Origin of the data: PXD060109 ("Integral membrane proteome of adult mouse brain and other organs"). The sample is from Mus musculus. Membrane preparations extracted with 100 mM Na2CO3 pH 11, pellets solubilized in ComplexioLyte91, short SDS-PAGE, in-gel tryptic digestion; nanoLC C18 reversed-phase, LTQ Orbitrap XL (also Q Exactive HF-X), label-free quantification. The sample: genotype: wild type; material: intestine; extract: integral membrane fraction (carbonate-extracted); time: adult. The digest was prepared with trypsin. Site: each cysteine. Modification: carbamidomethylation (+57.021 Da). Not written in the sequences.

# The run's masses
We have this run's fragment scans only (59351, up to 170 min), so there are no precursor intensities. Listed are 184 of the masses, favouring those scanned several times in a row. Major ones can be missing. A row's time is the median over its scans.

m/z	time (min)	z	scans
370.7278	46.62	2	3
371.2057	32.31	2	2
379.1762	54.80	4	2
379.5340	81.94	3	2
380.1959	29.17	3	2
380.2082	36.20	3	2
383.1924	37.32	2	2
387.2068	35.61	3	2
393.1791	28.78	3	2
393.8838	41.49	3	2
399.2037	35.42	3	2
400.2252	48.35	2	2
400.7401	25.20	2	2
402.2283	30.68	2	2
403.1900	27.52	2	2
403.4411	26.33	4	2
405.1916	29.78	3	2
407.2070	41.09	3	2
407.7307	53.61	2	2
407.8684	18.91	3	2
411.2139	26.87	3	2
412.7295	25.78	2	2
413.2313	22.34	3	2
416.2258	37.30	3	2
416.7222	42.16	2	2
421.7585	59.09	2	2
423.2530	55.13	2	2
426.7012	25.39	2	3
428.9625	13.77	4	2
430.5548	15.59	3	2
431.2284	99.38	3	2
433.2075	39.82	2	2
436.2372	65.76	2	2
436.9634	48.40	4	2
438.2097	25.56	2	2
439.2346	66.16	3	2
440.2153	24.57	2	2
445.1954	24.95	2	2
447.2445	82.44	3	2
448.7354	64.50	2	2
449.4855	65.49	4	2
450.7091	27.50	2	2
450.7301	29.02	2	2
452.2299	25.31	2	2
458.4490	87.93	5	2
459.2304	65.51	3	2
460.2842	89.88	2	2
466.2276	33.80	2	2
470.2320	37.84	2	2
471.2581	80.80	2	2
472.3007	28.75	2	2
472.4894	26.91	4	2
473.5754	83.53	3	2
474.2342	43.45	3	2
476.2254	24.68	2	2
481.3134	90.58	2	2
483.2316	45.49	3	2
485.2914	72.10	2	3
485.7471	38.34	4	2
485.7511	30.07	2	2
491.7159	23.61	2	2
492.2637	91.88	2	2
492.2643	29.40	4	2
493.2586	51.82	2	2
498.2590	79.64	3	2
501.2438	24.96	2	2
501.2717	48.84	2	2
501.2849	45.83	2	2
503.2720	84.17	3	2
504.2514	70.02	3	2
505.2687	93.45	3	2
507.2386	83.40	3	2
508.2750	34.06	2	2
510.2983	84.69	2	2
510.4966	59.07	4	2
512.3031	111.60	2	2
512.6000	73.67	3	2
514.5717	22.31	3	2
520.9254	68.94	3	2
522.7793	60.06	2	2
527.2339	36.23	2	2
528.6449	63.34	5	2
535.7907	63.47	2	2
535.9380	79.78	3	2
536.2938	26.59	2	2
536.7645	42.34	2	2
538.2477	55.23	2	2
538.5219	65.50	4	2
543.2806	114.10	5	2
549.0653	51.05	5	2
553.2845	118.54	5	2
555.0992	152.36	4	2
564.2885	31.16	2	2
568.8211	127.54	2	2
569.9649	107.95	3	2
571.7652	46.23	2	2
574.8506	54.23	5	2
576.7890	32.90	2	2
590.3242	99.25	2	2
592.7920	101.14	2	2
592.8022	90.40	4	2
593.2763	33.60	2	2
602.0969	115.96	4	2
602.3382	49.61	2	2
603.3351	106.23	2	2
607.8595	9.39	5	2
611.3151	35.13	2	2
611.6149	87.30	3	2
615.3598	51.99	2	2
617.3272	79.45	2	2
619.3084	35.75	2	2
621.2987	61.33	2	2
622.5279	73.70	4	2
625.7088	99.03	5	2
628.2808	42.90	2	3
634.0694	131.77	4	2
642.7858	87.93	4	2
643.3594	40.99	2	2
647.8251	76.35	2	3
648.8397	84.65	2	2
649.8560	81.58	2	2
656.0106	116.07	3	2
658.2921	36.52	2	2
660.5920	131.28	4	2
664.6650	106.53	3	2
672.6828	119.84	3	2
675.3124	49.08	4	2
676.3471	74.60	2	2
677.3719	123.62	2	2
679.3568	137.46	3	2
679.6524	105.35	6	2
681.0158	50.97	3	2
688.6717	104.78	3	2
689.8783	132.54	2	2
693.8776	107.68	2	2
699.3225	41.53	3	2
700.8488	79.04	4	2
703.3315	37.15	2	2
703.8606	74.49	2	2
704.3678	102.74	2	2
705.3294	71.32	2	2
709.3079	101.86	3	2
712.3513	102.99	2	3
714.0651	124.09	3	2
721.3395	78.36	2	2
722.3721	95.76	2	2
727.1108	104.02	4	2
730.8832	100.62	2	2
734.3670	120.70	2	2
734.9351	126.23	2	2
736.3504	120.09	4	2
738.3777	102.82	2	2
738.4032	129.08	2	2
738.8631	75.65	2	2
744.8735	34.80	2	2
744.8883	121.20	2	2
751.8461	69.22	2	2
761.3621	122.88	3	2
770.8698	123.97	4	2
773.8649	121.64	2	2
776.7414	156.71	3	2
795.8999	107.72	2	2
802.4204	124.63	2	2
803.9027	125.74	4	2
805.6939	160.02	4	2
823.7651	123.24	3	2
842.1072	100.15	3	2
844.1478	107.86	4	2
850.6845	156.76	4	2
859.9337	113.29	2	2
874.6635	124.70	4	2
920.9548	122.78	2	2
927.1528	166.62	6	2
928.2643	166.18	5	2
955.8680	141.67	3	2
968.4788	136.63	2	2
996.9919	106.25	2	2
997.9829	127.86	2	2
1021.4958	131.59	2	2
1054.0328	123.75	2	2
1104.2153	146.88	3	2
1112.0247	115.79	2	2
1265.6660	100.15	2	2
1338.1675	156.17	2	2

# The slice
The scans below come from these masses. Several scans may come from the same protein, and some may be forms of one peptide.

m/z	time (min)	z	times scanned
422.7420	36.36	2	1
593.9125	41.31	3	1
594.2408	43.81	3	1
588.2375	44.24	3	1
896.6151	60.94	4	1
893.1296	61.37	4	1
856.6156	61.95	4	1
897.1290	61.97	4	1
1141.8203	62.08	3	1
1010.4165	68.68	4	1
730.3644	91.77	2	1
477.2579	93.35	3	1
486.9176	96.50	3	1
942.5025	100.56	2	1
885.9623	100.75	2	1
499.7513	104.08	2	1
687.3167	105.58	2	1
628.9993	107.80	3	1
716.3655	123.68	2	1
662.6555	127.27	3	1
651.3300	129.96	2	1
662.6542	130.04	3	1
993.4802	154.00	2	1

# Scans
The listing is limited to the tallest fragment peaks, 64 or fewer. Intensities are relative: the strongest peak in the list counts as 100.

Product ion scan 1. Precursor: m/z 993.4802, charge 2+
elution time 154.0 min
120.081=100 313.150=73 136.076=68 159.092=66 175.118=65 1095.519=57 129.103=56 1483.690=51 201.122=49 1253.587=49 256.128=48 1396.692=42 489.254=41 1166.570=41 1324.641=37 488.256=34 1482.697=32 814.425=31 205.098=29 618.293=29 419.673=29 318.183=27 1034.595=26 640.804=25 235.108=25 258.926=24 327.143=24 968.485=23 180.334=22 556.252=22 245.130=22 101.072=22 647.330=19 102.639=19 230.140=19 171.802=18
Labelled peaks: 175.118 = y1+ +R, 489.254 = y4+ +GAW, 618.293 = y5+ +E, 1095.519 = y9+, 1166.570 = y10+ +A, 1253.587 = y11+ +S, 1324.641 = y12+ +A, 1482.697 = y14+ +SA, 205.098 = b2+ +GF, 318.183 = b3+ +I, 101.072 = Q immonium, 120.081 = F immonium, 136.076 = Y immonium, 159.092 = W immonium, 1483.690 = y14+ isotope
Match: GFIWSAASASYQVEGAWR (prob. 99%)

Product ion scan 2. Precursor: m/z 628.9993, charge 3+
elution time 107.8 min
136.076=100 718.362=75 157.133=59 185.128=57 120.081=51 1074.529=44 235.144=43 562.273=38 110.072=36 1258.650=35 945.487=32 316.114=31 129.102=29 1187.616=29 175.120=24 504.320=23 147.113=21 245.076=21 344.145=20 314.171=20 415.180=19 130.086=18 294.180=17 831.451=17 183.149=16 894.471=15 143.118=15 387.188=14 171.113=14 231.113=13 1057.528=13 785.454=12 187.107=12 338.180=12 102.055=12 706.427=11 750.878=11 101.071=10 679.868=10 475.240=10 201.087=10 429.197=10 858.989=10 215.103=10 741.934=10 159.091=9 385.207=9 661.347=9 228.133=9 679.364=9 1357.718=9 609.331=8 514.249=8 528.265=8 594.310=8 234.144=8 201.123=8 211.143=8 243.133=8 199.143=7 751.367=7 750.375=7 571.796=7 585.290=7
Labelled peaks: 175.120 = y1+ +R, 338.180 = y2+ +Y, 475.240 = y3+ +H, 562.273 = y4+ +S, 661.347 = y5+ +V, 718.362 = y6+ +G, 831.451 = y7+ +L, 945.487 = y8+ +N, 1074.529 = y9+ +Q(deam), 1187.616 = y10+ +L, 594.310 = y10++, 1258.650 = y11+ +A, 1357.718 = y12+ +V, 679.364 = y12++, 185.128 = b2+ +IA, 314.171 = b3+ +E, 429.197 = b4+ +D, 528.265 = b5+ +V, 157.133 = a2+, 143.118 = internal VA-CO, 171.113 = internal VA, 187.107 = internal VS, 199.143 = internal VV, 201.087 = internal AE, 215.103 = internal DV, 228.133 = internal NL, 243.133 = internal LQ(deam), 245.076 = internal ED, 316.114 = internal AED, 344.145 = internal EDV, 385.207 = internal DVVA, 415.180 = internal AEDV, 102.055 = E immonium, 110.072 = H immonium, 136.076 = Y immonium, 679.868 = y12++ isotope
Match: IAEDVVALQ(deam)NLGVSHYR (prob. 95%)

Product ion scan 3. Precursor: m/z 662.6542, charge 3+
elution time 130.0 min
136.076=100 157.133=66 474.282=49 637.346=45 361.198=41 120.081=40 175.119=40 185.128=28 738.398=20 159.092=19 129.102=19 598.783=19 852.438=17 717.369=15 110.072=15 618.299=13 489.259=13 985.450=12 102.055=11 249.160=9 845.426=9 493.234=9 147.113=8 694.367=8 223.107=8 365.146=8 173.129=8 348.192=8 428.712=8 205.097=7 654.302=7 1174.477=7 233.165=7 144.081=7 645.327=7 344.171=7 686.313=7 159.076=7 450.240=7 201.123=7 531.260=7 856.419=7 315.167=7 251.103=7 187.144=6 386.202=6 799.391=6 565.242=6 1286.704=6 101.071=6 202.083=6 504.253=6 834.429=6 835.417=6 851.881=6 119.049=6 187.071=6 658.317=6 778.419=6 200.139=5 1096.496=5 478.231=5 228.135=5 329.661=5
Same neutral mass as scan 1, at another charge, but 24 min earlier. Recurring here: that scan's b2+, y1+, y4+ and y5+.
Labelled peaks: 175.119 = y1+ +R, 361.198 = y2+ +W, 489.259 = y4+ +GA, 618.299 = y5+ +E, 717.369 = y6+ +V, 845.426 = y7+ +Q, 205.097 = b2+ +GF, 344.171 = y2-NH3+, 654.302 = y12-NH3++, 478.231 = internal SYQV, 101.071 = Q immonium, 102.055 = E immonium, 120.081 = F immonium, 136.076 = Y immonium, 159.092 = W immonium
Match: GFIWSAASASYQVEGAWR (prob. 90%)

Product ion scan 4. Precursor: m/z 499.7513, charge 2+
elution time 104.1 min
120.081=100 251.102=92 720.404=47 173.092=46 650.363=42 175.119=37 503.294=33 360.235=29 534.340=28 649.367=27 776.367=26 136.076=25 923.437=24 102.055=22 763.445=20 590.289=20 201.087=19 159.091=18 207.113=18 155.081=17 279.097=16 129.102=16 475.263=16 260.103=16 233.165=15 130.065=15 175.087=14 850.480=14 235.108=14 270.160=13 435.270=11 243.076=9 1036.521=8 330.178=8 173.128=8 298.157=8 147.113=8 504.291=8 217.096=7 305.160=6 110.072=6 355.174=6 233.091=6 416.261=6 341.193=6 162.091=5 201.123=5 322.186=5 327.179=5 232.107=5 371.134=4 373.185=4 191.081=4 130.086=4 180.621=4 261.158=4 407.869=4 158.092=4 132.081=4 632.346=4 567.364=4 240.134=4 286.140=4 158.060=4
Labelled peaks: 175.119 = y1+ +R, 322.186 = y2+ +F, 435.270 = y3+ +L, 534.340 = y4+ +V, 649.367 = y5+ +D, 720.404 = y6+ +A, 279.097 = b2+ +DY, 158.092 = y1-NH3+, 305.160 = y2-NH3+, 632.346 = y5-NH3+, 251.102 = a2+, 286.140 = internal ADV, 120.081 = F immonium, 136.076 = Y immonium
Match: DYADVLFR (prob. 99%)
Apparently also in the isolation window: FSLFSAAVR, 2+, precursor 499.28. Ions: 235.108 = b2+, 416.261 = y4+, 503.294 = y5+, 650.363 = y6+, 763.445 = y7+, 850.480 = y8+

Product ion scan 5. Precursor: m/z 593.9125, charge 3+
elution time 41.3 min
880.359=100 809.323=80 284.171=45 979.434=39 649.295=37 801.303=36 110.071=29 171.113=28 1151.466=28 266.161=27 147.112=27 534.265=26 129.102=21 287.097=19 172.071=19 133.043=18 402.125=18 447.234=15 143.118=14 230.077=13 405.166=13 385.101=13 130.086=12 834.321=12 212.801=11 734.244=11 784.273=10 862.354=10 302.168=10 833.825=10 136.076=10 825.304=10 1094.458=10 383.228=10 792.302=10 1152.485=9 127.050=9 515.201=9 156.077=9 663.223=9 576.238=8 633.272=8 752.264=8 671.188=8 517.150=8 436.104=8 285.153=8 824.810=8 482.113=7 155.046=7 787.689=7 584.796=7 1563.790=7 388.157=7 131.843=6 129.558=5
Labelled peaks: 147.112 = y1+ +K, 284.171 = y2+ +H, 447.234 = y3+ +Y, 534.265 = y4+ +S, 649.295 = y5+ +D, 809.323 = y6+ +C, 405.166 = y6++, 880.359 = y7+ +A, 979.434 = y8+ +V, 1094.458 = y9+ +D, 1151.466 = y10+ +G, 576.238 = y10++, 633.272 = y11++ +N, 833.825 = y15++, 171.113 = b2+ +IG, 285.153 = b3+ +N, 515.201 = b5+ +DD, 801.303 = b8+ +NGD, 129.102 = y1-H2O+, 130.086 = y1-NH3+, 266.161 = y2-H2O+, 792.302 = y6-NH3+, 862.354 = y7-H2O+, 824.810 = y15-H2O++, 825.304 = y15-NH3++, 784.273 = b8-NH3+, 143.118 = a2+, 172.071 = internal GN, 230.077 = internal ND, 287.097 = internal GND, 402.125 = internal GNDD, 110.071 = H immonium, 133.043 = C(cam) immonium, 136.076 = Y immonium, 834.321 = y15++ isotope
Match: IGNDDNGDVACDSYHK (prob. 99%)

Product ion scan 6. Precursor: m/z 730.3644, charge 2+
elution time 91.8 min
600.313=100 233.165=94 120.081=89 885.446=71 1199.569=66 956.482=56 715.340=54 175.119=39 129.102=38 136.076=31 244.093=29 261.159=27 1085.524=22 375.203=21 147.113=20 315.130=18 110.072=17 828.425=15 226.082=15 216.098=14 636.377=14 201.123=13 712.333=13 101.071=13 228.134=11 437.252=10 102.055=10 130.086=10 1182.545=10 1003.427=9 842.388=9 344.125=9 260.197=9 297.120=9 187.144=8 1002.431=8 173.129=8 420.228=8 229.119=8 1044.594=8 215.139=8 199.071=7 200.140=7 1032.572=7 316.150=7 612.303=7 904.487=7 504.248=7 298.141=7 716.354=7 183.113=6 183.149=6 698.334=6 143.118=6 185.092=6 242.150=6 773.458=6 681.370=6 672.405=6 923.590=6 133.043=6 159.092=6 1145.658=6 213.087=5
Labelled peaks: 175.119 = y1+ +R, 437.252 = y3+ +YV, 600.313 = y4+ +Y, 715.340 = y5+ +N(deam), 828.425 = y6+ +L, 885.446 = y7+ +G, 956.482 = y8+ +A, 1085.524 = y9+ +E, 1199.569 = y10+ +N, 261.159 = b2+ +FI, 375.203 = b3+ +N, 504.248 = b4+ +E, 420.228 = y3-NH3+, 1182.545 = y10-NH3+, 233.165 = a2+, 200.140 = internal IN-CO, 201.123 = internal LN(deam)-CO, 216.098 = internal NE-CO, 226.082 = internal NE-H2O, 228.134 = internal IN, 229.119 = internal LN(deam), 242.150 = internal AGL, 244.093 = internal NE, 297.120 = internal NEA-H2O, 315.130 = internal NEA, 102.055 = E immonium, 120.081 = F immonium, 136.076 = Y immonium
Match: FINEAGLN(deam)YYVR (prob. 99%)

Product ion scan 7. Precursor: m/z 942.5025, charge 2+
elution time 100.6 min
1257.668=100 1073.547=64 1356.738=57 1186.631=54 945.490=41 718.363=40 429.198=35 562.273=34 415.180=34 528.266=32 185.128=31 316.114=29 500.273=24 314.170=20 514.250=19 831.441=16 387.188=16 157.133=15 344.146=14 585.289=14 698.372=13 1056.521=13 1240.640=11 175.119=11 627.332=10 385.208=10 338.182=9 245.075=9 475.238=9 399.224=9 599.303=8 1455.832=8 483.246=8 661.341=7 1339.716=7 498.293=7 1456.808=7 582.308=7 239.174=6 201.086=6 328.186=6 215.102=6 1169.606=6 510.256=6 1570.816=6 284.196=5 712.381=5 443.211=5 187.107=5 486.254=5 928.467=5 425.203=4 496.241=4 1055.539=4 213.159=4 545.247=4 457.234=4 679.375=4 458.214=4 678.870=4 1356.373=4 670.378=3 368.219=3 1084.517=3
Against scan 2, this peptide measures about 0.99 Da lighter. Shared peaks include scan 2's y1+, y2+, y3+, y4+, y5+, y6+, y7+ and y8+. Moved by the same mass, divided by the ion's charge: scan 2's y9+ to 1073.547, y10+ to 1186.631, y11+ to 1257.668, y12+ to 1356.738, y12++ to 678.870.
Labelled peaks: 175.119 = y1+ +R, 338.182 = y2+ +Y, 475.238 = y3+ +H, 562.273 = y4+ +S, 661.341 = y5+ +V, 718.363 = y6+ +G, 831.441 = y7+ +L, 945.490 = y8+ +N, 1073.547 = y9+ +Q, 1186.631 = y10+ +L, 1257.668 = y11+ +A, 1356.738 = y12+ +V, 678.870 = y12++, 185.128 = b2+ +IA, 314.170 = b3+ +E, 429.198 = b4+ +D, 528.266 = b5+ +V, 627.332 = b6+ +V, 698.372 = b7+ +A, 458.214 = y3-NH3+, 545.247 = y4-NH3+, 928.467 = y8-NH3+, 1055.539 = y9-H2O+, 1056.521 = y9-NH3+, 1169.606 = y10-NH3+, 1240.640 = y11-NH3+, 1339.716 = y12-NH3+, 510.256 = b5-H2O+, 157.133 = a2+, 500.273 = a5+, 670.378 = a7+, 187.107 = internal VS, 201.086 = internal AE, 215.102 = internal DV, 245.075 = internal ED, 284.196 = internal VAL, 316.114 = internal AED, 344.146 = internal EDV, 385.208 = internal DVVA, 415.180 = internal AEDV, 443.211 = internal EDVV, 679.375 = y12++ isotope
Match: IAEDVVALQNLGVSHYR (prob. 99%)

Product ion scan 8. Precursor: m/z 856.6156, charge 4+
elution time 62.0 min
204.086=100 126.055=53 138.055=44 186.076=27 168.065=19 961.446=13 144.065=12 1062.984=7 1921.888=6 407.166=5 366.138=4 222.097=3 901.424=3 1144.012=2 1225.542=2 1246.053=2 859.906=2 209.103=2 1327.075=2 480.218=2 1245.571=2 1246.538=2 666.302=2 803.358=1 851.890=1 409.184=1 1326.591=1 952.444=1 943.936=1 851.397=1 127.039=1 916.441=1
Labelled peaks: 209.103 = b2+ +AH, 409.184 = b4+ +AE, 480.218 = b5+ +A, 666.302 = b6+ +W, 803.358 = b7+ +H, 916.441 = b8+ +L, 138.055 = ox HexNAc fragment, 144.065 = ox HexNAc fragment, 168.065 = ox HexNAc-2H2O, 186.076 = ox HexNAc-H2O, 204.086 = ox HexNAc, 366.138 = ox HexHexNAc, 859.906 = Y0++, 961.446 = Y1++, 1062.984 = Y2++, 1144.012 = Y3++, 1921.888 = Y1+
Match: AHAEAWHLYN(HexNAc6Hex3)STYR (prob. 90%)

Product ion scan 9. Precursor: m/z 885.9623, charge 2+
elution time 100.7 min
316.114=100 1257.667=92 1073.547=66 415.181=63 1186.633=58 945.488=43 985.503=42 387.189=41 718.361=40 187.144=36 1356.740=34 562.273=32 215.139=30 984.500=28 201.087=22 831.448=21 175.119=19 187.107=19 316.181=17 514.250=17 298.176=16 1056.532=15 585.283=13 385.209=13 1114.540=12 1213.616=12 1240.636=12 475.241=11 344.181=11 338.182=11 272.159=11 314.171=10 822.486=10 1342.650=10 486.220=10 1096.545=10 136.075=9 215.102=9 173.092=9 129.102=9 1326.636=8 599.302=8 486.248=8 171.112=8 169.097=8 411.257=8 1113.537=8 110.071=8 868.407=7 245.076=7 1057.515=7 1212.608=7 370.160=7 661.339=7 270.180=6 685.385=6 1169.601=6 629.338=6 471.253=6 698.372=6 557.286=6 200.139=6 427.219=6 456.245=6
Compared with scan 7, the neutral mass is about 113.08 Da lighter. Shared peaks include that scan's y5+, y6+, y7+, y8+, y9+, y10+, y11+ and y12+. Shifted by that mass: scan 7's b3+ to 201.087 (b2+ here), b4+ to 316.114 (b3+ here), b5+ to 415.181 (b4+ here), b6+ to 514.250 (b5+ here), b7+ to 585.283 (b6+ here).
Labelled peaks: 175.119 = y1+ +R, 338.182 = y2+ +Y, 475.241 = y3+ +H, 562.273 = y4+ +S, 661.339 = y5+ +V, 718.361 = y6+ +G, 831.448 = y7+ +L, 945.488 = y8+ +N, 1073.547 = y9+ +Q, 1186.633 = y10+ +L, 1257.667 = y11+ +A, 629.338 = y11++, 1356.740 = y12+ +V, 201.087 = b2+ +AE, 316.114 = b3+ +D, 415.181 = b4+ +V, 514.250 = b5+ +V, 585.283 = b6+ +A, 698.372 = b7+ +L, 1169.601 = y10-NH3+, 1240.636 = y11-NH3+, 173.092 = a2+, 387.189 = a4+, 169.097 = internal VS-H2O, 171.112 = internal VA, 187.107 = internal VS, 215.102 = internal DV, 245.076 = internal ED, 270.180 = internal VVA, 314.171 = internal DVV, 385.209 = internal DVVA, 110.071 = H immonium, 136.075 = Y immonium
Match: AEDVVALQNLGVSHYR (prob. 99%)

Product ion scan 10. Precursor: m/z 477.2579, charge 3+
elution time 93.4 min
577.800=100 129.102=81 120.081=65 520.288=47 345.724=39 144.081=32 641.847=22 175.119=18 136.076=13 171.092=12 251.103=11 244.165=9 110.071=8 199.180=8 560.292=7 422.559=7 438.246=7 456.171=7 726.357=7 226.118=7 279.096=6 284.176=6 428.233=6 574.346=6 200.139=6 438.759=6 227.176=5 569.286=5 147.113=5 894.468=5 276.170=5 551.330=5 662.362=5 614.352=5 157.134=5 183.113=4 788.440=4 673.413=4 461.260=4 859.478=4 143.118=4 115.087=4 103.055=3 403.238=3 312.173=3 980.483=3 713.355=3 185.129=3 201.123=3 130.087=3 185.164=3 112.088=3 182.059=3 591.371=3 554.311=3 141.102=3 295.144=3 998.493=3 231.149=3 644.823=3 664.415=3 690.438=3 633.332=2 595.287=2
Labelled peaks: 175.119 = y1+ +R, 591.371 = y4+ +LFR, 690.438 = y5+ +V, 345.724 = y5++, 403.238 = y6++ +D, 438.759 = y7++ +A, 520.288 = y8++ +Y, 577.800 = y9++ +D, 641.847 = y10++ +K, 428.233 = y10+++, 276.170 = b2+ +FK, 461.260 = y3-NH3+, 574.346 = y4-NH3+, 673.413 = y5-NH3+, 788.440 = y6-NH3+, 859.478 = y7-NH3+, 569.286 = y9-NH3++, 633.332 = y10-NH3++, 251.103 = internal DY-CO, 279.096 = internal DY, 112.088 = R-NH3 immonium, 120.081 = F immonium, 136.076 = Y immonium
Match: FKDYADVLFRR (prob. 99%)

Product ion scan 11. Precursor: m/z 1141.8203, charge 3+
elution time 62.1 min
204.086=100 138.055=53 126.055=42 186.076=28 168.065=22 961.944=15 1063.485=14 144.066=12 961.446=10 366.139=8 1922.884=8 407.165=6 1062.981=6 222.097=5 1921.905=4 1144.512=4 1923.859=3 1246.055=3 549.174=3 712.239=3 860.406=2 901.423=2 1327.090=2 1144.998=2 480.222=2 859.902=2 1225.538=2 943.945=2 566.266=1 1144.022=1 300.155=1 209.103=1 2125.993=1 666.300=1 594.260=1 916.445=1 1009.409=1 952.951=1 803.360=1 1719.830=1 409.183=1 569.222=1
Labelled peaks: 209.103 = b2+ +AH, 409.183 = b4+ +AE, 480.222 = b5+ +A, 666.300 = b6+ +W, 803.360 = b7+ +H, 916.445 = b8+ +L, 138.055 = ox HexNAc fragment, 144.066 = ox HexNAc fragment, 168.065 = ox HexNAc-2H2O, 186.076 = ox HexNAc-H2O, 204.086 = ox HexNAc, 366.139 = ox HexHexNAc, 859.902 = Y0++, 961.446 = Y1++, 1062.981 = Y2++, 1144.022 = Y3++, 860.406 = Y0++ isotope, 961.944 = Y1++ isotope, 1063.485 = Y2++ isotope
Match: AHAEAWHLYN(HexNAc6Hex3)STYR (prob. 90%)

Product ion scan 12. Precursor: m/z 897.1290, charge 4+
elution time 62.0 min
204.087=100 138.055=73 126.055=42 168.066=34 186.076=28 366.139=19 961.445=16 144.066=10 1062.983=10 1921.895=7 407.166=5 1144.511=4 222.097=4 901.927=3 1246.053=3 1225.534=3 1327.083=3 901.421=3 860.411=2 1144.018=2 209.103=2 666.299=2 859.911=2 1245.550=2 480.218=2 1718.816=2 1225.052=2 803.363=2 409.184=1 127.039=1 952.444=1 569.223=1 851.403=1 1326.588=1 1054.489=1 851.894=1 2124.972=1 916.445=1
Labelled peaks: 209.103 = b2+ +AH, 409.184 = b4+ +AE, 480.218 = b5+ +A, 666.299 = b6+ +W, 803.363 = b7+ +H, 916.445 = b8+ +L, 138.055 = ox HexNAc fragment, 144.066 = ox HexNAc fragment, 168.066 = ox HexNAc-2H2O, 186.076 = ox HexNAc-H2O, 204.087 = ox HexNAc, 366.139 = ox HexHexNAc, 859.911 = Y0++, 961.445 = Y1++, 1062.983 = Y2++, 1144.018 = Y3++, 1225.052 = Y4++, 1718.816 = Y0+, 1921.895 = Y1+, 2124.972 = Y2+, 860.411 = Y0++ isotope, 1144.511 = Y3++ isotope
Match: AHAEAWHLYN(HexNAc6Hex4)STYR (prob. 90%)

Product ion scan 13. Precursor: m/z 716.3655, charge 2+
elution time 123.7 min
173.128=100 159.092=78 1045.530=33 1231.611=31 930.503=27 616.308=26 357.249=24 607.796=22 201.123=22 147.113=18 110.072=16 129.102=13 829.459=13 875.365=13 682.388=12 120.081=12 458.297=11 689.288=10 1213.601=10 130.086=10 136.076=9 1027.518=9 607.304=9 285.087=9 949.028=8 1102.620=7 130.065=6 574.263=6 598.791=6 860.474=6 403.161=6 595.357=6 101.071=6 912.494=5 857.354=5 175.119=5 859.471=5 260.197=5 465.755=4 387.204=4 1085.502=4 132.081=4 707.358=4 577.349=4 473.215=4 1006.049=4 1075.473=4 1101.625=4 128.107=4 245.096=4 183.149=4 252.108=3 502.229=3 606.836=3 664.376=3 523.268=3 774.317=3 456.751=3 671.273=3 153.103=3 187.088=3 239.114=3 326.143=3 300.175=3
Labelled peaks: 147.113 = y1+ +K, 260.197 = y2+ +L, 357.249 = y3+ +P, 458.297 = y4+ +T, 595.357 = y5+ +H, 682.388 = y6+ +S, 829.459 = y7+ +F, 930.503 = y8+ +T, 465.755 = y8++, 1045.530 = y9+ +D, 523.268 = y9++, 1231.611 = y10+ +W, 616.308 = y10++, 201.123 = b2+ +SI, 387.204 = b3+ +W, 502.229 = b4+ +D, 129.102 = y1-H2O+, 130.086 = y1-NH3+, 577.349 = y5-H2O+, 664.376 = y6-H2O+, 912.494 = y8-H2O+, 456.751 = y8-H2O++, 1027.518 = y9-H2O+, 1213.601 = y10-H2O+, 607.304 = y10-H2O++, 607.796 = y10-NH3++, 173.128 = a2+, 707.358 = p-H2O++, 239.114 = internal HT, 326.143 = internal SHT, 403.161 = internal WDT, 473.215 = internal TFSH, 110.072 = H immonium, 120.081 = F immonium, 159.092 = W immonium
Match: SIWDTFSHTPLK (prob. 99%)

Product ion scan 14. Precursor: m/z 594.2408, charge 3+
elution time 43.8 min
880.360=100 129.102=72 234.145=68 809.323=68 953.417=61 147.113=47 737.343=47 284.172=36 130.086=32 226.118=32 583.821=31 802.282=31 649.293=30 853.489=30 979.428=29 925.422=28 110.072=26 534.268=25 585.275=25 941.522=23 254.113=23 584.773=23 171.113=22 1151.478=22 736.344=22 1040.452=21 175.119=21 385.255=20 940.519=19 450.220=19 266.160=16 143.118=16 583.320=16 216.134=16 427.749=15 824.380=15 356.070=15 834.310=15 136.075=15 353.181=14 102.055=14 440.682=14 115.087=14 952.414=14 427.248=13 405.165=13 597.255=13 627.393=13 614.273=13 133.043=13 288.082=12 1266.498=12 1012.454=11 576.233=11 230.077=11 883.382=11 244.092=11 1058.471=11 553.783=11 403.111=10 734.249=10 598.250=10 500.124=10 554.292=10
Compared with scan 5, the neutral mass is about 0.98 Da heavier. Recurring here: that scan's y2+, y4+, y5+, y6+, y6++, y7+, y8+ and y10+. Shifted by that mass, divided by the ion's charge: scan 5's b8+ to 802.282, y15++ to 834.310.
Labelled peaks: 147.113 = y1+ +K, 284.172 = y2+ +H, 534.268 = y4+ +SY, 649.293 = y5+ +D, 809.323 = y6+ +C, 405.165 = y6++, 880.360 = y7+ +A, 440.682 = y7++, 979.428 = y8+ +V, 1151.478 = y10+ +GD, 1266.498 = y11+ +N(deam), 834.310 = y15++, 171.113 = b2+ +IG, 802.282 = b8+, 129.102 = y1-H2O+, 130.086 = y1-NH3+, 266.160 = y2-H2O+, 143.118 = a2+, 288.082 = internal DN(deam)G, 403.111 = internal DDN(deam)G, 110.072 = H immonium, 133.043 = C(cam) immonium, 136.075 = Y immonium
Match: IGNDDN(deam)GDVACDSYHK (prob. 95%)

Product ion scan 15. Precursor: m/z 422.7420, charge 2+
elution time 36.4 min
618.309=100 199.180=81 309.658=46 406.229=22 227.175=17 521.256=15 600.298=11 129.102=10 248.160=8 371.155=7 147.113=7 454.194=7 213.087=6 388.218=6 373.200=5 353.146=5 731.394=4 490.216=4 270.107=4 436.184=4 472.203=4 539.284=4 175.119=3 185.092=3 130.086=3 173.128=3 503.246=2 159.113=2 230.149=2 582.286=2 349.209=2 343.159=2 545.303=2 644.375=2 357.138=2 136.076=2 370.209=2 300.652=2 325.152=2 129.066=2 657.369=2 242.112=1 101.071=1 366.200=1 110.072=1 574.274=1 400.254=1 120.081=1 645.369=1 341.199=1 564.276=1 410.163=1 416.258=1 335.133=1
Labelled peaks: 147.113 = y1+ +K, 248.160 = y2+ +T, 349.209 = y3+ +T, 406.229 = y4+ +G, 521.256 = y5+ +D, 618.309 = y6+ +P, 309.658 = y6++, 731.394 = y7+ +L, 366.200 = y7++, 227.175 = b2+ +IL, 129.102 = y1-H2O+, 130.086 = y1-NH3+, 230.149 = y2-H2O+, 388.218 = y4-H2O+, 503.246 = y5-H2O+, 600.298 = y6-H2O+, 300.652 = y6-H2O++, 199.180 = a2+, 185.092 = internal PD-CO, 213.087 = internal PD, 270.107 = internal PDG, 371.155 = internal PDGT, 472.203 = internal PDGTT
Match: ILPDGTTK (prob. 99%)

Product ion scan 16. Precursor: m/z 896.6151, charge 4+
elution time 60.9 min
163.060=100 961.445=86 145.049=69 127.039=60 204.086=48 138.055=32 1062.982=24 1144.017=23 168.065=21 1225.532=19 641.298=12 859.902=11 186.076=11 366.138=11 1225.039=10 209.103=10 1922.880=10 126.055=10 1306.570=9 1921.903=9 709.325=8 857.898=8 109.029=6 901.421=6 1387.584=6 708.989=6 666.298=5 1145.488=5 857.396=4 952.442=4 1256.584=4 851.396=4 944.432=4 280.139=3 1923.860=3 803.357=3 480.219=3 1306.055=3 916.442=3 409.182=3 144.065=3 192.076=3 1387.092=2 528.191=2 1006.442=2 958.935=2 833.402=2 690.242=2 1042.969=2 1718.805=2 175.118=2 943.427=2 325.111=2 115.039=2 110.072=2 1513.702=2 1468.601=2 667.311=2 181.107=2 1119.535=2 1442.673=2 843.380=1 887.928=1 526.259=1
Labelled peaks: 175.118 = y1+ +R, 526.259 = y4+ +STY, 209.103 = b2+ +AH, 280.139 = b3+ +A, 409.182 = b4+ +E, 480.219 = b5+ +A, 666.298 = b6+ +W, 803.357 = b7+ +H, 916.442 = b8+ +L, 181.107 = a2+, 138.055 = ox HexNAc fragment, 144.065 = ox HexNAc fragment, 168.065 = ox HexNAc-2H2O, 186.076 = ox HexNAc-H2O, 204.086 = ox HexNAc, 366.138 = ox HexHexNAc, 528.191 = ox Hex2HexNAc, 641.298 = Y1+++, 708.989 = Y2+++, 859.902 = Y0++, 961.445 = Y1++, 1062.982 = Y2++, 1144.017 = Y3++, 1225.039 = Y4++, 1306.055 = Y5++, 1718.805 = Y0+, 110.072 = H immonium, 709.325 = Y2+++ isotope, 1225.532 = Y4++ isotope
Match: AHAEAWHLYN(HexNAc2Hex9)STYR (prob. 90%)

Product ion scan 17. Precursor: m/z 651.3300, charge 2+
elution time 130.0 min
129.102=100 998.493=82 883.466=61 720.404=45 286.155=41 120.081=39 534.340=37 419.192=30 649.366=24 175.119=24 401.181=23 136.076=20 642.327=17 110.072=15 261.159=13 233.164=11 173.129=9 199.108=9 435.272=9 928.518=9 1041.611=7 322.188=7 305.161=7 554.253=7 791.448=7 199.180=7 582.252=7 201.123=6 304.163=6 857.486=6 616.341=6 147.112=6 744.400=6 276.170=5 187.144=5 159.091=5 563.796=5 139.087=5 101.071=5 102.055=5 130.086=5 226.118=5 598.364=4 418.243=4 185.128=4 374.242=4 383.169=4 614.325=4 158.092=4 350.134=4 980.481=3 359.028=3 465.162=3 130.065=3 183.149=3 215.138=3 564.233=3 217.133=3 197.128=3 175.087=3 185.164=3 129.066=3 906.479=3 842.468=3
Relative to scan 4, the neutral mass is about 303.16 Da heavier. The peaks in common include that scan's y1+, y2+, y3+, y4+, y5+ and y6+. Shifted by that mass: that scan's b2+ to 582.252 (b4+ here).
Labelled peaks: 175.119 = y1+ +R, 322.188 = y2+ +F, 435.272 = y3+ +L, 534.340 = y4+ +V, 649.366 = y5+ +D, 720.404 = y6+ +A, 883.466 = y7+ +Y, 998.493 = y8+ +D, 563.796 = y9++ +K, 304.163 = b2+ +(fo)-FK, 419.192 = b3+ +D, 582.252 = b4+ +Y, 158.092 = y1-NH3+, 305.161 = y2-NH3+, 418.243 = y3-NH3+, 286.155 = b2-H2O+, 401.181 = b3-H2O+, 276.170 = a2+, 642.327 = p-H2O++, 233.164 = internal LF-CO, 261.159 = internal LF, 350.134 = internal DYA, 465.162 = internal DYAD, 120.081 = F immonium, 136.076 = Y immonium
Match: (fo)-FKDYADVLFR (prob. 90%)

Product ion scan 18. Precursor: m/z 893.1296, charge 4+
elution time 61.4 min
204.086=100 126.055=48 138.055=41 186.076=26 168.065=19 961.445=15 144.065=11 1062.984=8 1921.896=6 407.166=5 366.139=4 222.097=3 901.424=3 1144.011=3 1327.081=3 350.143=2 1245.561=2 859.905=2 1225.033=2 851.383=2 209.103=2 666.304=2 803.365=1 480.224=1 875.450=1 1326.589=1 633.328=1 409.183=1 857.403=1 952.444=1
Labelled peaks: 209.103 = b2+ +AH, 409.183 = b4+ +AE, 480.224 = b5+ +A, 666.304 = b6+ +W, 803.365 = b7+ +H, 138.055 = ox HexNAc fragment, 144.065 = ox HexNAc fragment, 168.065 = ox HexNAc-2H2O, 186.076 = ox HexNAc-H2O, 204.086 = ox HexNAc, 366.139 = ox HexHexNAc, 859.905 = Y0++, 961.445 = Y1++, 1062.984 = Y2++, 1144.011 = Y3++, 1225.033 = Y4++, 1921.896 = Y1+
Match: AHAEAWHLYNSTYR carrying about 1851 Da of N-glycan of unsettled composition (prob. 90%)

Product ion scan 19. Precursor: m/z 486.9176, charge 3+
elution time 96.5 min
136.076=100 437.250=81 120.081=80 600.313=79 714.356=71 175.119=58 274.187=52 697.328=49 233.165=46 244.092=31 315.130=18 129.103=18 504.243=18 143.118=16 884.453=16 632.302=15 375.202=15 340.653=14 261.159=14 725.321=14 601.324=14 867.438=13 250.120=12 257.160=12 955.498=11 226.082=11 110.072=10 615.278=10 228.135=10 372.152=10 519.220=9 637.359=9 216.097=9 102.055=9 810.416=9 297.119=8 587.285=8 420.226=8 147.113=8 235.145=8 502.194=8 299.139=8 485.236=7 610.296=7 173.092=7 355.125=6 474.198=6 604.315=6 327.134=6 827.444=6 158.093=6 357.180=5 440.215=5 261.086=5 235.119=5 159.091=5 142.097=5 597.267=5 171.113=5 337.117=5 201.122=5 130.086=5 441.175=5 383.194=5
Relative to scan 6, this peptide measures about 0.98 Da lighter. Shared peaks include that scan's b2+, b3+, b4+, y1+, y3+ and y4+. Shifted by that mass: that scan's y5+ to 714.356, y6+ to 827.444, y7+ to 884.453, y8+ to 955.498.
Labelled peaks: 175.119 = y1+ +R, 274.187 = y2+ +V, 437.250 = y3+ +Y, 600.313 = y4+ +Y, 714.356 = y5+ +N, 827.444 = y6+ +L, 884.453 = y7+ +G, 955.498 = y8+ +A, 261.159 = b2+ +FI, 375.202 = b3+ +N, 504.243 = b4+ +E, 632.302 = b6+ +AG, 158.093 = y1-NH3+, 257.160 = y2-NH3+, 420.226 = y3-NH3+, 697.328 = y5-NH3+, 810.416 = y6-NH3+, 867.438 = y7-NH3+, 615.278 = b6-NH3+, 233.165 = a2+, 143.118 = internal GL-CO, 171.113 = internal GL, 216.097 = internal NE-CO, 226.082 = internal NE-H2O, 228.135 = internal IN, 244.092 = internal NE, 297.119 = internal NEA-H2O, 299.139 = internal YY-CO, 315.130 = internal NEA, 327.134 = internal YY, 372.152 = internal NEAG, 441.175 = internal NYY, 102.055 = E immonium, 120.081 = F immonium, 136.076 = Y immonium
Match: FINEAGLNYYVR (prob. 99%)

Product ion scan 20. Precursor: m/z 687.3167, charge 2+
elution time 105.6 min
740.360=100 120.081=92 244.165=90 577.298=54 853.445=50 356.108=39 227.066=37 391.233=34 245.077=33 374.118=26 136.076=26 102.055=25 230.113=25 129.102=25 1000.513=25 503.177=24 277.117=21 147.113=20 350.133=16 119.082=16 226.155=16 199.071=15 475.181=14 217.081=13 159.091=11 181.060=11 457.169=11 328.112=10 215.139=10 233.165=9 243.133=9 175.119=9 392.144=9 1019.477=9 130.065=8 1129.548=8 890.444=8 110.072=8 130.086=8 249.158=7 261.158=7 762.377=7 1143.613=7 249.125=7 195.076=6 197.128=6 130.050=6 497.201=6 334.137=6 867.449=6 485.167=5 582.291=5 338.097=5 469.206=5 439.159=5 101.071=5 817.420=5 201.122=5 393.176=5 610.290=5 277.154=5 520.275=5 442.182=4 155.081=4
Labelled peaks: 147.113 = y1+ +K, 244.165 = y2+ +P, 391.233 = y3+ +F, 520.275 = y4+ +E, 577.298 = y5+ +G, 740.360 = y6+ +Y, 853.445 = y7+ +L, 1000.513 = y8+ +F, 1129.548 = y9+ +E, 245.077 = b2+ +ED, 374.118 = b3+ +E, 129.102 = y1-H2O+, 130.086 = y1-NH3+, 226.155 = y2-H2O+, 227.066 = b2-H2O+, 356.108 = b3-H2O+, 503.177 = b4-H2O+, 102.055 = a1+, 217.081 = a2+, 233.165 = internal FL-CO, 249.125 = internal EF-CO, 249.158 = internal LY-CO, 261.158 = internal FL, 277.117 = internal EF, 277.154 = internal LY, 334.137 = internal GEF, 350.133 = internal YGE, 392.144 = internal DEF, 497.201 = internal YGEF, 120.081 = F immonium, 136.076 = Y immonium
Match: EDEFLYGEFPK (prob. 99%)

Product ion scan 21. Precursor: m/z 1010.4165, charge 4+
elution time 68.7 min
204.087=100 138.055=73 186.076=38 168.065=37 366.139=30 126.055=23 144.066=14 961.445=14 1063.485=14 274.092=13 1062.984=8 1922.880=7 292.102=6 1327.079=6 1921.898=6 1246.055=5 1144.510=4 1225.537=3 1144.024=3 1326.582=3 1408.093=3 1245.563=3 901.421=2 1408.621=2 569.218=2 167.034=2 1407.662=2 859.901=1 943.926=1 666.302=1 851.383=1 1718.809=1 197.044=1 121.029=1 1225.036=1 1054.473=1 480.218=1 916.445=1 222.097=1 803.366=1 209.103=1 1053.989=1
Labelled peaks: 209.103 = b2+ +AH, 480.218 = b5+ +AEA, 666.302 = b6+ +W, 803.366 = b7+ +H, 916.445 = b8+ +L, 138.055 = ox HexNAc fragment, 144.066 = ox HexNAc fragment, 168.065 = ox HexNAc-2H2O, 186.076 = ox HexNAc-H2O, 204.087 = ox HexNAc, 274.092 = ox NeuAc-H2O, 292.102 = ox NeuAc, 366.139 = ox HexHexNAc, 859.901 = Y0++, 961.445 = Y1++, 1062.984 = Y2++, 1144.024 = Y3++, 1225.036 = Y4++, 1718.809 = Y0+, 1921.898 = Y1+, 1063.485 = Y2++ isotope, 1225.537 = Y4++ isotope
Match: AHAEAWHLYN(HexNAc6Hex5NeuAc1)STYR (prob. 90%)

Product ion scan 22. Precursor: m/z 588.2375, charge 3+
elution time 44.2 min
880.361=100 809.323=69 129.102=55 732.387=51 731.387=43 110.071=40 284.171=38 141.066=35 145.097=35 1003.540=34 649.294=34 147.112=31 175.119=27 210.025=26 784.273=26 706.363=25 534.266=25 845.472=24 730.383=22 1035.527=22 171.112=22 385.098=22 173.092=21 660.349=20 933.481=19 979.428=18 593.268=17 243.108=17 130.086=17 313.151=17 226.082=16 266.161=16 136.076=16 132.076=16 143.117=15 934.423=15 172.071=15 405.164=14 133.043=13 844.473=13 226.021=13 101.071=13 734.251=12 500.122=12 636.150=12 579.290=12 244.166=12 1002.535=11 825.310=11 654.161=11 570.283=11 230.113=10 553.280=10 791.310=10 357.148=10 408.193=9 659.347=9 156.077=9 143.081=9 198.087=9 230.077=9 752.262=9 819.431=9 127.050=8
Labelled peaks: 147.112 = y1+ +K, 284.171 = y2+ +H, 534.266 = y4+ +SY, 649.294 = y5+ +D, 809.323 = y6+ +C, 405.164 = y6++, 880.361 = y7+ +A, 979.428 = y8+ +V, 825.310 = y15++, 171.112 = b2+ +IG, 784.273 = b8+, 129.102 = y1-H2O+, 130.086 = y1-NH3+, 266.161 = y2-H2O+, 791.310 = y6-H2O+, 143.117 = a2+, 385.098 = internal DDN(-nh3)G, 110.071 = H immonium, 133.043 = C(cam) immonium, 136.076 = Y immonium
Match: IGNDDN(-nh3)GDVACDSYHK (prob. 40%); else IGN(-nh3)DDNGDVACDSYHK (prob. 35%)
These differ only in where the modification sits.

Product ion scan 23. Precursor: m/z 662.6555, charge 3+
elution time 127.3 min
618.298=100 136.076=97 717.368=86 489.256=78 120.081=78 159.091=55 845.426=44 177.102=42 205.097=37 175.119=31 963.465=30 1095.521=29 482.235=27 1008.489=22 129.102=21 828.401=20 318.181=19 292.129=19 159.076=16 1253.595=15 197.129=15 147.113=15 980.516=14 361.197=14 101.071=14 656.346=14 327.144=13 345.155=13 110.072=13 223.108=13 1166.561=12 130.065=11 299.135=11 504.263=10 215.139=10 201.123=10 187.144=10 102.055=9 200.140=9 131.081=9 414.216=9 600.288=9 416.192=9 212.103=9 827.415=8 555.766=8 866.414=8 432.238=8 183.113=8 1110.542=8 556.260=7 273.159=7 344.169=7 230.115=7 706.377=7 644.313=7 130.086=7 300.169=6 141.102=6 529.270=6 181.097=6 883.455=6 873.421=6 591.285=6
Same neutral mass as scan 1, at another charge, but 27 min earlier. The peaks in common include scan 1's b2+, b3+, y1+, y4+, y5+, y9+, y10+ and y11+.
Labelled peaks: 175.119 = y1+ +R, 361.197 = y2+ +W, 432.238 = y3+ +A, 489.256 = y4+ +G, 618.298 = y5+ +E, 717.368 = y6+ +V, 845.426 = y7+ +Q, 1008.489 = y8+ +Y, 1095.521 = y9+ +S, 1166.561 = y10+ +A, 1253.595 = y11+ +S, 205.097 = b2+ +GF, 318.181 = b3+ +I, 504.263 = b4+ +W, 344.169 = y2-NH3+, 600.288 = y5-H2O+, 827.415 = y7-H2O+, 828.401 = y7-NH3+, 414.216 = y7-H2O++, 300.169 = b3-H2O+, 644.313 = b6-H2O+, 873.421 = b9-H2O+, 177.102 = a2+, 131.081 = internal SA-CO, 159.076 = internal SA, 212.103 = internal SAA-H2O, 230.115 = internal SAA, 292.129 = internal YQ, 327.144 = internal WSA-H2O, 345.155 = internal WSA, 416.192 = internal WSAA, 101.071 = Q immonium, 102.055 = E immonium, 120.081 = F immonium, 136.076 = Y immonium, 159.091 = W immonium
Match: GFIWSAASASYQVEGAWR (prob. 99%)

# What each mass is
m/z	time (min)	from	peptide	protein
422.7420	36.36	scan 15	ILPDGTTK	Lct
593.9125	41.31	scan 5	IGNDDNGDVACDSYHK	Lct
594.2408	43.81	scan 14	IGNDDN(deam)GDVACDSYHK	Lct
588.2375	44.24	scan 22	IGNDDN(-nh3)GDVACDSYHK (only a guess)	Lct, if the peptide is right
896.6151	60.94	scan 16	AHAEAWHLYN(HexNAc2Hex9)STYR	Lct
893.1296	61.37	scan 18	AHAEAWHLYNSTYR with an N-glycan of about 1851 Da, composition not settled	Lct
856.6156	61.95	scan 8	AHAEAWHLYN(HexNAc6Hex3)STYR	Lct
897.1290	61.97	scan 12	AHAEAWHLYN(HexNAc6Hex4)STYR	Lct
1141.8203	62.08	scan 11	AHAEAWHLYN(HexNAc6Hex3)STYR	Lct
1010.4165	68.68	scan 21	AHAEAWHLYN(HexNAc6Hex5NeuAc1)STYR	Lct
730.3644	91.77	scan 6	FINEAGLN(deam)YYVR	Lct
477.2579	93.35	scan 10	FKDYADVLFRR	Lct
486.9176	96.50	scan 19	FINEAGLNYYVR	Lct
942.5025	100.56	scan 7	IAEDVVALQNLGVSHYR	Lct
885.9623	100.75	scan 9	AEDVVALQNLGVSHYR	Lct
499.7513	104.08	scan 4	DYADVLFR	Lct
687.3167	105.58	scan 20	EDEFLYGEFPK	Lct
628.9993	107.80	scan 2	IAEDVVALQ(deam)NLGVSHYR	Lct
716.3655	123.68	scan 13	SIWDTFSHTPLK	Lct
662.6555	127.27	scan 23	GFIWSAASASYQVEGAWR	Lct
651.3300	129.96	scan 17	(fo)-FKDYADVLFR	Lct
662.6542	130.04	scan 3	GFIWSAASASYQVEGAWR	Lct
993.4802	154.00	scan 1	GFIWSAASASYQVEGAWR	Lct

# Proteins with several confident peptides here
- Scans 1, 2, 3, 4, 5, 6, 7, 8, 9, 10, 11, 12, 13, 14, 15, 16, 17, 18, 19, 20, 21 and 23: 12 peptides of Lactase/phlorizin hydrolase (Lct, F8VPT3). These scans cover residues 1373-1401, 1408-1452, 1460-1479, 1519-1529 and 1578-1591 of its 1931 residues. Scan 22 may belong here too.